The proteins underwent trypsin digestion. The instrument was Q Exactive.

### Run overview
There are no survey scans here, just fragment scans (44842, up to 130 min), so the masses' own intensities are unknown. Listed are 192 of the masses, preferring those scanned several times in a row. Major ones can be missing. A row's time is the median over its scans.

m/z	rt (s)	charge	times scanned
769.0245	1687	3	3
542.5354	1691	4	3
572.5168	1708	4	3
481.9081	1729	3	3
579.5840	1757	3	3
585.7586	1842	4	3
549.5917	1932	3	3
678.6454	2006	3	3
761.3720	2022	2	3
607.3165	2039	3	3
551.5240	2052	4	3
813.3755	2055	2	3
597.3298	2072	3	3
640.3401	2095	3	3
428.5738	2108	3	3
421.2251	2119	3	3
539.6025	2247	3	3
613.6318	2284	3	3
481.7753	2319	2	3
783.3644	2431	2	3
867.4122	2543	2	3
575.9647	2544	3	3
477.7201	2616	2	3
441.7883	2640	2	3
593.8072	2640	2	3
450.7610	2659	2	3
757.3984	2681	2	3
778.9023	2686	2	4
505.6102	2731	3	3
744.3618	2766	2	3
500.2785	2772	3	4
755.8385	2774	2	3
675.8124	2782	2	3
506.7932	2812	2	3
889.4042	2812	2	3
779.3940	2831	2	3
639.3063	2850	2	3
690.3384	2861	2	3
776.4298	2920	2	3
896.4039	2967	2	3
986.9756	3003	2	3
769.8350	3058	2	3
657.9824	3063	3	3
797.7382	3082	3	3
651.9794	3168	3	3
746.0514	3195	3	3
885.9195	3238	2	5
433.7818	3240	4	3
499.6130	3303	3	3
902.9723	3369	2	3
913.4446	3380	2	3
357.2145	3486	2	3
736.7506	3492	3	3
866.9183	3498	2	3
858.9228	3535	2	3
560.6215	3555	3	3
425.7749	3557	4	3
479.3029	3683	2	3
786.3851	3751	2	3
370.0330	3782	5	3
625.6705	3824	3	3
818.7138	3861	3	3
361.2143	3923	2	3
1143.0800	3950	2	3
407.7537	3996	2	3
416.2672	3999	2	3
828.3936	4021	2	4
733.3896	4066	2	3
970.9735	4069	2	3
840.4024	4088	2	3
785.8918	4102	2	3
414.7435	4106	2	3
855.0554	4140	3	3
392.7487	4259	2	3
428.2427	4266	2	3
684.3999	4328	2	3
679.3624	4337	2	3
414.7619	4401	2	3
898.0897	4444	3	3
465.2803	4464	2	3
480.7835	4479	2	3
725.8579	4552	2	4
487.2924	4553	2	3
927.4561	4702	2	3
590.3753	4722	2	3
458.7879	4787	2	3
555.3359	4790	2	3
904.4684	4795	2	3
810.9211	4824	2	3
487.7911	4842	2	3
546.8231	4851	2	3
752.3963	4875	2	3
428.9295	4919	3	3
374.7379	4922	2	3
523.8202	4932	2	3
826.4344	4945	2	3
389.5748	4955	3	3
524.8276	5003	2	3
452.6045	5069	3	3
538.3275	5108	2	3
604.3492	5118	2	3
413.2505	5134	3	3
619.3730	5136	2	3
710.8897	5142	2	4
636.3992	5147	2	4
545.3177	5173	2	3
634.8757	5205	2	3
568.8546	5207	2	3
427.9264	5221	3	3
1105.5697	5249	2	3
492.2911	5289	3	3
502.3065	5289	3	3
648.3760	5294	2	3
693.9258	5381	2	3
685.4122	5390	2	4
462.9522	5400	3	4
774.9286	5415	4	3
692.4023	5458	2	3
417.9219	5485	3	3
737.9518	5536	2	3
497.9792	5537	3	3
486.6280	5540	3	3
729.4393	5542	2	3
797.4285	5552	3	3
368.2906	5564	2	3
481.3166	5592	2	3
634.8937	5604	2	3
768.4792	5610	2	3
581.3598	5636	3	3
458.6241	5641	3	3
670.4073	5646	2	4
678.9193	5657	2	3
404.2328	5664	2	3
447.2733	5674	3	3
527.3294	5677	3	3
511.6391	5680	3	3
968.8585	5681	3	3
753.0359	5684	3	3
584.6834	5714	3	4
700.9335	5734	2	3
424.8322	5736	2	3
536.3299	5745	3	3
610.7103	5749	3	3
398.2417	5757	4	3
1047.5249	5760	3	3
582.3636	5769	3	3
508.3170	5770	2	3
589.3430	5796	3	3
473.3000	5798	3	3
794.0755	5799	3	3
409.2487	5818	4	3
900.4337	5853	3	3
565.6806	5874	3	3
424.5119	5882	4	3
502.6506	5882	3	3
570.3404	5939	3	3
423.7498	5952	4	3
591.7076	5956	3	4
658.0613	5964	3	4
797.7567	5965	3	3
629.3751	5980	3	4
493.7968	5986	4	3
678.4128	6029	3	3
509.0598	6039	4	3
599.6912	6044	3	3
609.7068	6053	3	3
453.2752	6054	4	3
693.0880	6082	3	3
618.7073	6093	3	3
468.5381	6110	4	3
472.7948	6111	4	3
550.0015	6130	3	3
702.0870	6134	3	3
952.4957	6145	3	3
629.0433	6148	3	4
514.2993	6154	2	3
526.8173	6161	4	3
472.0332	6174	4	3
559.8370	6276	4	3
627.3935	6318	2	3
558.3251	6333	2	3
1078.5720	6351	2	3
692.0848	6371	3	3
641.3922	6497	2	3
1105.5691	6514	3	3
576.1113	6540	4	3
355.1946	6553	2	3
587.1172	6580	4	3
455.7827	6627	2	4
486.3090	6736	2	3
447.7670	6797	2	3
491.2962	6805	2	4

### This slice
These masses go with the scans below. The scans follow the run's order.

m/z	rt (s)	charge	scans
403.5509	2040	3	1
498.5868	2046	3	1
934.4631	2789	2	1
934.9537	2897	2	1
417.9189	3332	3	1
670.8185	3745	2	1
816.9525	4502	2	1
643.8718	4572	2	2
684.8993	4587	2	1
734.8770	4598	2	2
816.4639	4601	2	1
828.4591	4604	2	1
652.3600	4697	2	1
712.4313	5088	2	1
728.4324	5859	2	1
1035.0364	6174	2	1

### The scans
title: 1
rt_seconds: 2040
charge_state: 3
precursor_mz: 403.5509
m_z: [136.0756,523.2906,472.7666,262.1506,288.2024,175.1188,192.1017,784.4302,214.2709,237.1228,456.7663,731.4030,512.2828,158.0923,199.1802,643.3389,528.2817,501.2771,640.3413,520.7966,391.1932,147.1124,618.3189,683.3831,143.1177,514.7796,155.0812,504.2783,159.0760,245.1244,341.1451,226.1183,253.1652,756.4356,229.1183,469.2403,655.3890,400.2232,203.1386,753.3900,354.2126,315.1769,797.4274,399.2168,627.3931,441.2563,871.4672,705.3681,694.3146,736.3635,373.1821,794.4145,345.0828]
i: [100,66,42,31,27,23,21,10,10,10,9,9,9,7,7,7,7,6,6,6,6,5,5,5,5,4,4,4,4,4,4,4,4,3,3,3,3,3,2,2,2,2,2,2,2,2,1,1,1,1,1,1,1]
Likeliest peptide: YTGRLNLESR, probability 99%
Fragment assignments:
imm(Y) 136.0756
y1-NH3 158.0923
internal TG 159.0760
y1 175.1188
a2 237.1228
y2-NH3 245.1244
y2 262.1506
internal TGR 315.1769
y3-H2O 373.1821
y3 391.1932
internal GRLN 441.2563
y8 2+ 472.7666
y4 504.2783
y9-NH3 2+ 514.7796
y9 2+ 523.2906
y5 618.3189
b6 705.3681
y6 731.4030

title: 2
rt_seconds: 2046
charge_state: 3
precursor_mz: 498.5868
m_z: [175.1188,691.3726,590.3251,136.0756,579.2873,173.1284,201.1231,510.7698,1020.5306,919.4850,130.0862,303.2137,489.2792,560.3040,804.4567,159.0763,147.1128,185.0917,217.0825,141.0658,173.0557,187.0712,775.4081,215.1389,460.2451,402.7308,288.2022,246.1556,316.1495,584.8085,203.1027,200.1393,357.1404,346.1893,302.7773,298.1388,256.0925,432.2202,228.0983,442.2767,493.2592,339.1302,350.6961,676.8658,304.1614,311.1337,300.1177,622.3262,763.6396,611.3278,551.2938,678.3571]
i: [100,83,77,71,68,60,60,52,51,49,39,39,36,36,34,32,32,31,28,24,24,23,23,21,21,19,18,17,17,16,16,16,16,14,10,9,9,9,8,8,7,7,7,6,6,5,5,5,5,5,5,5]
Likeliest peptide: GDTTVTDLTTGEKR, probability 99%
Fragment assignments:
internal TG-H2O 141.0658
internal TG 159.0763
b2 173.0557
internal TV-CO 173.1284
y1 175.1188
internal TT-H2O 185.0917
internal GE 187.0712
internal TV 201.1231
internal TT 203.1027
internal LT 215.1389
internal DT 217.0825
b3-H2O 256.0925
internal VTD-H2O 298.1388
y2 303.2137
internal VTD 316.1495
y6 2+ 346.1893
b4-H2O 357.1404
y7 2+ 402.7308
y8 2+ 460.2451
y4 489.2792
y9 2+ 510.7698
y10-H2O 2+ 551.2938
y10 2+ 560.3040
y5 590.3251
y6 691.3726
y7 804.4567
y8 919.4850
y9 1020.5306

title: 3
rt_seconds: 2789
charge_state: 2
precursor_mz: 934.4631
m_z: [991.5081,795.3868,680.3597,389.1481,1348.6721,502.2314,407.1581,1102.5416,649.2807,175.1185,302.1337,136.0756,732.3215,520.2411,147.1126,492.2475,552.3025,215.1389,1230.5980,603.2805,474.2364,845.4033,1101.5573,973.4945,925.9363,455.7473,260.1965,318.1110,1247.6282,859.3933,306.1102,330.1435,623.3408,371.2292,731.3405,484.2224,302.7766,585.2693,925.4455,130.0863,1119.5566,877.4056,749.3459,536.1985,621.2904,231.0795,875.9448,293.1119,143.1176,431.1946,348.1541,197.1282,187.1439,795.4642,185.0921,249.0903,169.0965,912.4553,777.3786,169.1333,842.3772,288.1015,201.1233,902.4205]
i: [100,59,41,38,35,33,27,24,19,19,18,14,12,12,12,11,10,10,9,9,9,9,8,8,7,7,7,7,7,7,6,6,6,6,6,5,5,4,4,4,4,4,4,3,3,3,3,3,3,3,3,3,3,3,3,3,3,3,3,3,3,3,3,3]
Likeliest peptide: ASM(+15.99)TITQQPVN(+0.98)GAYEIK, probability 99%
Fragment assignments:
y1-NH3 130.0863
imm(Y) 136.0756
y1 147.1126
internal PV-CO 169.1333
internal TI-CO 187.1439
internal PV 197.1282
internal TI 215.1389
internal M(+15.99)T-H2O 231.0795
internal M(+15.99)T 249.0903
y2 260.1965
b3-H2O 288.1015
internal YE 293.1119
b3 306.1102
y3-H2O 371.2292
b4-H2O 389.1481
b4 407.1581
a5 492.2475
b5-H2O 502.2314
b5 520.2411
y4 552.3025
b6-H2O 603.2805
b6 621.2904
y5 623.3408
y6 680.3597
b7-H2O 731.3405
b7-NH3 732.3215
b7 749.3459
y7-H2O 777.3786
y7 795.3868
b8-H2O 859.3933
b8 877.4056
p-H2O 2+ 925.4455
p-NH3 2+ 925.9363
y9-H2O 973.4945
y9 991.5081
y10-H2O 1101.5573
y10-NH3 1102.5416
y10 1119.5566
y11-NH3 1230.5980
y11 1247.6282
y12 1348.6721

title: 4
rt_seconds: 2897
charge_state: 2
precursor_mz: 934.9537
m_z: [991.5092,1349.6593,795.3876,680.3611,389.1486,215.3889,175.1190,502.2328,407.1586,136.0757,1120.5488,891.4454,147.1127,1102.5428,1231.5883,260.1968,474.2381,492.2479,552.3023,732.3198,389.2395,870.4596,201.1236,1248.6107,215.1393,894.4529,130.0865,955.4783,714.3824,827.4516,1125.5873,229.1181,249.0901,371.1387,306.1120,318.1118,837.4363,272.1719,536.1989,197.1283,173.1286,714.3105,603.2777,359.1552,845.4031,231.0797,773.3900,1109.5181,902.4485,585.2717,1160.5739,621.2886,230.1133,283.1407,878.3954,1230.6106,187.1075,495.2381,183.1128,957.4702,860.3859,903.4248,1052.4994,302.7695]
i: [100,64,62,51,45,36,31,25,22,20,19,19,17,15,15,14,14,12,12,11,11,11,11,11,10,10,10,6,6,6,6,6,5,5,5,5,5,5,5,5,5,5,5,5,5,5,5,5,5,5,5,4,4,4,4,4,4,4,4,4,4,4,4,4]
Compared with scan 3, the neutral mass is about 0.98 Da heavier. Shared peaks include scan 3's b4, b6, y1, y2, y4, y6, y7 and y9. Moved by the same mass: scan 3's b8 to 878.3954, y10 to 1120.5488, y11 to 1248.6107, y12 to 1349.6593.
Likeliest peptide: ASM(+15.99)TITQQ(+0.98)PVN(+0.98)GAYEIK, probability 95%
Fragment assignments:
y1-NH3 130.0865
imm(Y) 136.0757
y1 147.1127
internal PV 197.1283
internal TI 215.1393
internal TQ 230.1133
internal M(+15.99)T-H2O 231.0797
internal M(+15.99)T 249.0901
y2 260.1968
b3 306.1120
internal TQQ(+0.98) 359.1552
b4-H2O 389.1486
y3 389.2395
b4 407.1586
b5-H2O 502.2328
y4 552.3023
b6-H2O 603.2777
b6 621.2886
y6 680.3611
b7-NH3 732.3198
y14-H2O 2+ 773.3900
y7 795.3876
b8-H2O 860.3859
b8 878.3954
y8 894.4529
y9 991.5092
y10-H2O 1102.5428
y10 1120.5488
y11-H2O 1230.6106
y11-NH3 1231.5883
y11 1248.6107
y12 1349.6593

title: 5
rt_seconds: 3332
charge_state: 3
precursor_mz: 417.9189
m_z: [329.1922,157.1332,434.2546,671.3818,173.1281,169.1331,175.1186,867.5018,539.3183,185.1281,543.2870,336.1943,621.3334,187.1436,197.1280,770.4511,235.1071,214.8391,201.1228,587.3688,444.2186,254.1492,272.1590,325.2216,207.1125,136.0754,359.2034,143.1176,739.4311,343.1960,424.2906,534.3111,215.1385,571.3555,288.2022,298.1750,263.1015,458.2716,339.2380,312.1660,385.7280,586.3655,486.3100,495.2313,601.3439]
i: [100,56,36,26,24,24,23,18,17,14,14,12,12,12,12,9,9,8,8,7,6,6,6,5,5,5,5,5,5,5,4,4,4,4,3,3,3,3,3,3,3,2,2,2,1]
Likeliest peptide: ALSLPVKVDPGR, probability 99%
Fragment assignments:
a2 157.1332
internal PV-CO 169.1331
internal LS-CO 173.1281
y1 175.1186
b2 185.1281
internal PV 197.1280
internal LS 201.1228
b3-H2O 254.1492
b3 272.1590
internal SLP 298.1750
y3-NH3 312.1660
internal PVK 325.2216
y3 329.1922
y6 2+ 336.1943
internal KVD 343.1960
y7 2+ 385.7280
internal PVKV 424.2906
y8 2+ 434.2546
y4 444.2186
y10 2+ 534.3111
b11 2+ 539.3183
y5 543.2870
y6 671.3818
y7 770.4511
y8 867.5018

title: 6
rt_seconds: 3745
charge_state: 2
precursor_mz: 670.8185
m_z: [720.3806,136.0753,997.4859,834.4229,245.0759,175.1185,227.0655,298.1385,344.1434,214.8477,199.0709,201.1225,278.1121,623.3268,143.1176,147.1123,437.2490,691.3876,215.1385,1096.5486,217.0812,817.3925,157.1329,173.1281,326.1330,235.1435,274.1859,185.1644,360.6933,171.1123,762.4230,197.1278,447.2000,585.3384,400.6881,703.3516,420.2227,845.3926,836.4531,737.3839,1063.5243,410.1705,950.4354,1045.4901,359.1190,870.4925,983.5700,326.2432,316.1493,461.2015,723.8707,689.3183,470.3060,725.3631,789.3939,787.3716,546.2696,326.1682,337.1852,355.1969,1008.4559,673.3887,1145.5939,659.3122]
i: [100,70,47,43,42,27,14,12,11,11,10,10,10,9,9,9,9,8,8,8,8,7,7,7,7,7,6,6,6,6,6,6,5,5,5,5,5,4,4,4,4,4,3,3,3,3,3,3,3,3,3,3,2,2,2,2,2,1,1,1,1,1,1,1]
Likeliest peptide: EDVYNPWYVR, probability 99%
Fragment assignments:
imm(Y) 136.0753
y1 175.1185
a2 217.0812
b2-H2O 227.0655
b2 245.0759
y2 274.1859
internal YN 278.1121
a3 316.1493
b3-H2O 326.1330
b3 344.1434
y5 2+ 360.6933
y3-NH3 420.2227
y3 437.2490
internal PWY 447.2000
internal PWYV 546.2696
y4 623.3268
y5-NH3 703.3516
y5 720.3806
y6-NH3 817.3925
y6 834.4229
y7 997.4859
y8 1096.5486

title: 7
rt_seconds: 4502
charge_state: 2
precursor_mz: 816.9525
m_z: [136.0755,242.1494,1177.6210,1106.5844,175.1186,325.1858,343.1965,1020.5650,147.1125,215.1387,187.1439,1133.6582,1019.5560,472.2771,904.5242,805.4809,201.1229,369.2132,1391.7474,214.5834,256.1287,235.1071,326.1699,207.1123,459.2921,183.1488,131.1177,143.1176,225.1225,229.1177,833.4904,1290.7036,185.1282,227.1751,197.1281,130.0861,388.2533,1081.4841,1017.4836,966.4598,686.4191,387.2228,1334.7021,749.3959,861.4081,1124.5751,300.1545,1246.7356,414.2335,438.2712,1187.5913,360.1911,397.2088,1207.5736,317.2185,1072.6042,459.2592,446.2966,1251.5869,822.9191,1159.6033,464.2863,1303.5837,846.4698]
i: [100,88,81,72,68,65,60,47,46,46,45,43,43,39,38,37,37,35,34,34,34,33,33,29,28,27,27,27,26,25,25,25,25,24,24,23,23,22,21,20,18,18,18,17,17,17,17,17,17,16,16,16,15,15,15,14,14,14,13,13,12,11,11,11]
Likeliest peptide: IQTLASN(+0.98)AFNIAAAVK, probability 99%
Fragment assignments:
y1-NH3 130.0861
y1 147.1125
b2-NH3 225.1225
b2 242.1494
y3 317.2185
b3-H2O 325.1858
b3-NH3 326.1699
b3 343.1965
y4 388.2533
internal QTLA 414.2335
b4-H2O 438.2712
y5 459.2921
y7 686.4191
y8 833.4904
y9 904.5242
y10 1019.5560
y10 13C 1020.5650
y11 1106.5844
y12-H2O 1159.6033
y12 1177.6210
y13 1290.7036
y14 1391.7474

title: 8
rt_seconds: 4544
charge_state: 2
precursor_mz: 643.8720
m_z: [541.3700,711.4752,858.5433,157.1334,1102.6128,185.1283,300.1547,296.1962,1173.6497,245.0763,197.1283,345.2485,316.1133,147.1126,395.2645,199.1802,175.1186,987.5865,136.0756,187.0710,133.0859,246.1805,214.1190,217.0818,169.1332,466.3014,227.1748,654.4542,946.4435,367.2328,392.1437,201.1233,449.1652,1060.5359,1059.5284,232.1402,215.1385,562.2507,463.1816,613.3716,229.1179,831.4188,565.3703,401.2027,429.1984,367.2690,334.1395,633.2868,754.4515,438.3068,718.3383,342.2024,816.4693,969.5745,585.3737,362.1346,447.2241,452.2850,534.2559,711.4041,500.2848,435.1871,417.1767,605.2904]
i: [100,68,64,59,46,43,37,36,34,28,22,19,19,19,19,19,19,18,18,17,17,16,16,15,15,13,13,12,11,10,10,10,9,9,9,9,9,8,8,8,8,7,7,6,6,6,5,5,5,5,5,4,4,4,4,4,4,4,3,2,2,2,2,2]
Likeliest peptide: IADEFGLPVVVK, probability 99%
Fragment assignments:
y1 147.1126
a2 157.1334
internal PV-CO 169.1332
b2 185.1283
internal AD 187.0710
internal PV 197.1283
internal DE-CO 217.0818
internal DE 245.0763
y2 246.1805
internal PVV 296.1962
b3 300.1547
internal ADE 316.1133
internal EFG 334.1395
y3 345.2485
internal GLPV 367.2328
internal DEF 392.1437
internal PVVV 395.2645
a4 401.2027
b4 429.1984
internal EFGL 447.2241
internal DEFG 449.1652
internal ADEF 463.1816
y5 541.3700
a6 605.2904
b6 633.2868
y6 654.4542
y7 711.4752
y8 858.5433
y9-H2O 969.5745
y9 987.5865
y10 1102.6128
y11 1173.6497

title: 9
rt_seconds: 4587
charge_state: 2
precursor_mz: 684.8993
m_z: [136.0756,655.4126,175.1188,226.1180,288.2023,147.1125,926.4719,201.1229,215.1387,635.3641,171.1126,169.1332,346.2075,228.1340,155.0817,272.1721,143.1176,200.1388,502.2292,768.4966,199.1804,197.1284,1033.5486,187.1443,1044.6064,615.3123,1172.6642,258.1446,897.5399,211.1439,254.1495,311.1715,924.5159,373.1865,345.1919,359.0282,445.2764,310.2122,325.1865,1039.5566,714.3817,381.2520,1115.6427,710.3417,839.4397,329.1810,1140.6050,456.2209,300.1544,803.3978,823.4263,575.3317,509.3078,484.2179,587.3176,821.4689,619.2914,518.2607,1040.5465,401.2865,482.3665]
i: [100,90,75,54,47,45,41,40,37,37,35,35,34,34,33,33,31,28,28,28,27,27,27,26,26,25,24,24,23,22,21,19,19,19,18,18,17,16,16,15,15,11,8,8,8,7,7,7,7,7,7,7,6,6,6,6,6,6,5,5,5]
Likeliest peptide: VPGAFEIPLVAQK, probability 99%
Fragment assignments:
y1 147.1125
a2 169.1332
b2 197.1284
internal PGA 226.1180
b3 254.1495
y2-NH3 258.1446
internal PLV 310.2122
b4 325.1865
y3-NH3 329.1810
y3 346.2075
internal PGAF 373.1865
internal PLVA 381.2520
y4 445.2764
internal PGAFE 502.2292
internal PLVAQ 509.3078
internal PGAFEI 615.3123
y12 2+ 635.3641
y6 655.4126
b7 714.3817
y7 768.4966
y8 897.5399
b9 924.5159
y9 1044.6064
y10 1115.6427
y11 1172.6642

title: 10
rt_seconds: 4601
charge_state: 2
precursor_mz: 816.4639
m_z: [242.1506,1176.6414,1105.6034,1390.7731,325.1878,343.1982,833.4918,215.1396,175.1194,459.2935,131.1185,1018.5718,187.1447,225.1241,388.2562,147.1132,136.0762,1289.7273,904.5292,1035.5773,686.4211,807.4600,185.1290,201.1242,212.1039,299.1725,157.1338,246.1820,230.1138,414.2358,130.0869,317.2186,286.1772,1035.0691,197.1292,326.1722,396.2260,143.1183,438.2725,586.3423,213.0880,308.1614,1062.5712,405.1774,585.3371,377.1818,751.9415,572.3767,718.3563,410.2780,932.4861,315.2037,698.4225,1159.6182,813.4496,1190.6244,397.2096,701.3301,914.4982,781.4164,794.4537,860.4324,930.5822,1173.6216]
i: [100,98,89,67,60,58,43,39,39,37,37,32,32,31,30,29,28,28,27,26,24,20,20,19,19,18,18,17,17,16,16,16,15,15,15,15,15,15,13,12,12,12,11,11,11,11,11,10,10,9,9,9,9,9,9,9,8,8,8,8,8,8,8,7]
Compared with scan 7, the neutral mass is about 0.98 Da lighter. Recurring here: scan 7's b3, y1, y3, y4, y5, y7, y8 and y9. Moved by the same mass: that scan's y10 to 1018.5718, y11 to 1105.6034, y12 to 1176.6414, y13 to 1289.7273, y14 to 1390.7731.
Likeliest peptide: IQTLASNAFNIAAAVK, probability 99%
Fragment assignments:
y1-NH3 130.0869
y1 147.1132
internal LA-CO 157.1338
internal LA 185.1290
internal TL-CO 187.1447
internal TL-H2O 197.1292
internal QT-H2O 212.1039
internal TL 215.1396
b2-NH3 225.1241
internal QT 230.1138
b2 242.1506
y2 246.1820
internal TLA 286.1772
internal NIA 299.1725
a3 315.2037
y3 317.2186
b3-H2O 325.1878
b3-NH3 326.1722
b3 343.1982
y4 388.2562
internal QTLA 414.2358
b4-H2O 438.2725
y5 459.2935
y6 572.3767
y7 686.4211
b8-H2O 781.4164
p-H2O 2+ 807.4600
y8 833.4918
y9 904.5292
y10 1018.5718
y11 1105.6034
y12-NH3 1159.6182
b11 1173.6216
y12 1176.6414
y13 1289.7273
y14 1390.7731

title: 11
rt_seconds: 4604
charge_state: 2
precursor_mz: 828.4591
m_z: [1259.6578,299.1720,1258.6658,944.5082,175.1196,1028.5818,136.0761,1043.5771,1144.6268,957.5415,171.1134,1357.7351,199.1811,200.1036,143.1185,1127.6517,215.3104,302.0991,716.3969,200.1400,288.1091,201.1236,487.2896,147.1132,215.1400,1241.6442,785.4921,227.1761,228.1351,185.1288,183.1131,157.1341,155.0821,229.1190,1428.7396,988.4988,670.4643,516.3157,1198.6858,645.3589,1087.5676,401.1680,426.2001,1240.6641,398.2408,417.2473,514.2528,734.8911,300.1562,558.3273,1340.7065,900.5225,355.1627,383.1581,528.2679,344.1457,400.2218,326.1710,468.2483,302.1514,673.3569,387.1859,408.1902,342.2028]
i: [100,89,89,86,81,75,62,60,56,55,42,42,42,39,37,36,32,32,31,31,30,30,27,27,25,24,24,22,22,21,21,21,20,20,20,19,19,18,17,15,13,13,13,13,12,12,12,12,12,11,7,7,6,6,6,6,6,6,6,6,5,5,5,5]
Likeliest peptide: VAQVNTVDIAEVLER, probability 90%
Fragment assignments:
a2 143.1185
internal IA-CO 157.1341
b2 171.1134
y1 175.1196
internal TV-H2O 183.1131
internal IA 185.1288
internal AQ 200.1036
internal QV-CO 200.1400
internal TV 201.1236
internal QV 228.1351
internal DI 229.1190
b3 299.1720
internal DIA 300.1562
internal EVL 342.2028
b4 398.2408
y3-NH3 400.2218
y3 417.2473
y4 516.3157
y5 645.3589
y6 716.3969
y13-NH3 2+ 734.8911
y8 944.5082
y9 1043.5771
y10 1144.6268
y11-H2O 1240.6641
y11-NH3 1241.6442
y11 1258.6658
y12-NH3 1340.7065
y12 1357.7351

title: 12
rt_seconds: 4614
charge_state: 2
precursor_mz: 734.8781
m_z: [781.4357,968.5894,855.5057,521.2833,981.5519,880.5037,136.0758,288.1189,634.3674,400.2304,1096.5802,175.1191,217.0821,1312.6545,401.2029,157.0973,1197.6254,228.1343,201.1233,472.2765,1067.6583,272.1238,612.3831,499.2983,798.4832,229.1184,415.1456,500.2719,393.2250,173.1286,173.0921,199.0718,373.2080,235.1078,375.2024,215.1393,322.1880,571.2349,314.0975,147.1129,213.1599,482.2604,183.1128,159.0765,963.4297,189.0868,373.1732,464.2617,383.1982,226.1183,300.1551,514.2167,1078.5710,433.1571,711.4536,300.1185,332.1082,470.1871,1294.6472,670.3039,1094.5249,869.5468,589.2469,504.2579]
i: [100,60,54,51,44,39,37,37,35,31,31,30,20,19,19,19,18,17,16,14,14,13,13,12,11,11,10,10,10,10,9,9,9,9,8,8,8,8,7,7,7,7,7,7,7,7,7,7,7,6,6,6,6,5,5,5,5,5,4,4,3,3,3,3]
Likeliest peptide: GVDTDTVFLGAAFR, probability 99%
Fragment assignments:
b2 157.0973
internal TV-CO 173.1286
y1 175.1191
internal TV-H2O 183.1128
internal DT-CO 189.0868
internal DT-H2O 199.0718
internal TV 201.1233
internal DT 217.0821
b3 272.1238
internal DTD-H2O 314.0975
y2 322.1880
internal DTD 332.1082
b4 373.1732
y3 393.2250
internal DTDT 433.1571
y4 464.2617
b5-H2O 470.1871
y5-NH3 504.2579
y5 521.2833
b6-H2O 571.2349
b6 589.2469
y6 634.3674
b7-H2O 670.3039
y7 781.4357
y8 880.5037
y9 981.5519
y10-H2O 1078.5710
y10 1096.5802
y11 1197.6254
y12 1312.6545

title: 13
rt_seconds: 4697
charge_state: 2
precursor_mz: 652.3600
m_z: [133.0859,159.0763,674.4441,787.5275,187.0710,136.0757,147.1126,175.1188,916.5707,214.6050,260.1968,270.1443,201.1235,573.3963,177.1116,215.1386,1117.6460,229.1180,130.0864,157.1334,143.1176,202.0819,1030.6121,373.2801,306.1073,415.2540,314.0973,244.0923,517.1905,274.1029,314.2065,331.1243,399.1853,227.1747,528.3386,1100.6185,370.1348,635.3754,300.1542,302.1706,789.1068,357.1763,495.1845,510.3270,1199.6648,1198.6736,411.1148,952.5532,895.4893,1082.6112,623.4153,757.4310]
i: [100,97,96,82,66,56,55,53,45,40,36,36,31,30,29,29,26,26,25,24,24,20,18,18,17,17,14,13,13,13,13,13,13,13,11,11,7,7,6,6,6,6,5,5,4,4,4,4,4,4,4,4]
Likeliest peptide: DASNELTSLILK, probability 99%
Fragment assignments:
y1-NH3 130.0864
y1 147.1126
a2 159.0763
b2 187.0710
internal SL 201.1235
internal SN 202.0819
internal LT 215.1386
internal LI 227.1747
internal NE 244.0923
y2 260.1968
b3 274.1029
internal LTS 302.1706
internal SLI 314.2065
internal SNE 331.1243
internal NEL 357.1763
b4-H2O 370.1348
y3 373.2801
internal LTSL 415.2540
b5 517.1905
y5 573.3963
y6 674.4441
y7 787.5275
y8 916.5707
y9 1030.6121
y10-NH3 1100.6185
y10 1117.6460

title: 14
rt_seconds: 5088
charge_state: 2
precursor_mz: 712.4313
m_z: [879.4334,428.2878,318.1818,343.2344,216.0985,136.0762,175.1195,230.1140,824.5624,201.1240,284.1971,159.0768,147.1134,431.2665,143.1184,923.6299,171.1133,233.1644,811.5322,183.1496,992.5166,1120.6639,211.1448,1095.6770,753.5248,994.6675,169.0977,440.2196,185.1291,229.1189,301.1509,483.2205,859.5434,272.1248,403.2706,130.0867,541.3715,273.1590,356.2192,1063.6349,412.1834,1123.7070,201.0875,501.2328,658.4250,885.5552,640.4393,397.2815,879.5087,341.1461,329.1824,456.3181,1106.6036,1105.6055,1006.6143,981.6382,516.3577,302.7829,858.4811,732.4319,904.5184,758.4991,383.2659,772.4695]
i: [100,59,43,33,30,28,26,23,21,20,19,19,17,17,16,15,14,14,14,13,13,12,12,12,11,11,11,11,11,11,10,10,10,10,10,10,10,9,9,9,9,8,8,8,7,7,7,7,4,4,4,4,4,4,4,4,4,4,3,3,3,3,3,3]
Likeliest peptide: TGAAAAVALVIPELK, probability 50%
Fragment assignments:
y1-NH3 130.0867
y1 147.1134
b2 159.0768
b3 230.1140
a4 273.1590
b4 301.1509
y7 811.5322
y9 981.6382
y11 1123.7070

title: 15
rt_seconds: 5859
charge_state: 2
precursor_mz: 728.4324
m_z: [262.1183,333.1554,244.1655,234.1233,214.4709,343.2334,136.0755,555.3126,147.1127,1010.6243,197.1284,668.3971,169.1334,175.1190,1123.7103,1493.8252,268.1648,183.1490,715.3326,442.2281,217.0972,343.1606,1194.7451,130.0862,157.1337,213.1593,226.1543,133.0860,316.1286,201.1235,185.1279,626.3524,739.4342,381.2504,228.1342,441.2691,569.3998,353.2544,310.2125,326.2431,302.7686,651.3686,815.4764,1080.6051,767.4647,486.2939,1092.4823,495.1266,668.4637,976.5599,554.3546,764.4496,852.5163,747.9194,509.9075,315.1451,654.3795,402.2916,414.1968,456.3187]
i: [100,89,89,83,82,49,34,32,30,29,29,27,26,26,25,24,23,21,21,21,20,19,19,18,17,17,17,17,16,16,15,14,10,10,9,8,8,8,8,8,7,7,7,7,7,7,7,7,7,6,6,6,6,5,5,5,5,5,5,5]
Likeliest peptide: NFALNDLVLIVPK, probability 99%
Fragment assignments:
y1-NH3 130.0862
y1 147.1127
internal AL-CO 157.1337
internal VP-CO 169.1334
internal AL 185.1279
internal VP 197.1284
internal LV 213.1593
y2-H2O 226.1543
internal LN 228.1342
a2 234.1233
y2 244.1655
b2 262.1183
internal IVP 310.2125
b3-H2O 315.1451
b3-NH3 316.1286
internal LVL 326.2431
b3 333.1554
internal LND 343.1606
y3 343.2334
internal ALND 414.1968
internal DLVL 441.2691
internal NDLV 442.2281
y4 456.3187
y5 569.3998
y6 668.4637
y9 1010.6243
y10 1123.7103
y11 1194.7451

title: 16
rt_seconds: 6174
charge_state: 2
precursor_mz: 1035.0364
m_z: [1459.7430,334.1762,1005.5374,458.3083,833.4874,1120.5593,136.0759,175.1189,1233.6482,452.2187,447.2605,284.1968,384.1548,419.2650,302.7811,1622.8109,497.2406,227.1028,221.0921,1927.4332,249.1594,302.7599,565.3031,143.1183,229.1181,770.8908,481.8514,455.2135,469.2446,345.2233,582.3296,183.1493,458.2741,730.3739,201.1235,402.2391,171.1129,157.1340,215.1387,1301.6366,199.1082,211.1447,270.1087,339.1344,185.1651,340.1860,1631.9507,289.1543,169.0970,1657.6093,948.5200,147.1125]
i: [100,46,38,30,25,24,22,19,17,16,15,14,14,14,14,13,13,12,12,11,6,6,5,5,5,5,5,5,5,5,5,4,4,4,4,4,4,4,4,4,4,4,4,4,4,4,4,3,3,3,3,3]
Likeliest peptide: YGILYPELDGDFLDIAVR, probability 99%
Fragment assignments:
imm(Y) 136.0759
internal GI-CO 143.1183
internal GI 171.1129
y1 175.1189
internal PE-CO 199.1082
internal LD-CO 201.1235
b2 221.0921
internal PE 227.1028
internal LD 229.1181
internal GIL 284.1968
b3 334.1762
internal PEL 340.1860
y3 345.2233
a4 419.2650
b4 447.2605
internal PELD 455.2135
y4 458.3083
y13 2+ 730.3739
y7 833.4874
y8 948.5200
y9 1005.5374
y10 1120.5593
y11 1233.6482
y13 1459.7430
y14 1622.8109

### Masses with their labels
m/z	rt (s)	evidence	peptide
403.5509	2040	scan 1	YTGRLNLESR
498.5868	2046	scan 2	GDTTVTDLTTGEKR
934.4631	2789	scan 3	ASM(+15.99)TITQQPVN(+0.98)GAYEIK
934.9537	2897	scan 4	ASM(+15.99)TITQQ(+0.98)PVN(+0.98)GAYEIK
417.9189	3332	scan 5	ALSLPVKVDPGR
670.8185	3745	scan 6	EDVYNPWYVR
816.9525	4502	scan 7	IQTLASN(+0.98)AFNIAAAVK
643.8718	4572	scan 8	IADEFGLPVVVK
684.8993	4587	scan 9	VPGAFEIPLVAQK
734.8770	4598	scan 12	GVDTDTVFLGAAFR
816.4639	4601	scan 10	IQTLASNAFNIAAAVK
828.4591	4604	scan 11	VAQVNTVDIAEVLER
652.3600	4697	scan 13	DASNELTSLILK
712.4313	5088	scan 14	TGAAAAVALVIPELK (uncertain)
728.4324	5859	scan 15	NFALNDLVLIVPK
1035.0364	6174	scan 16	YGILYPELDGDFLDIAVR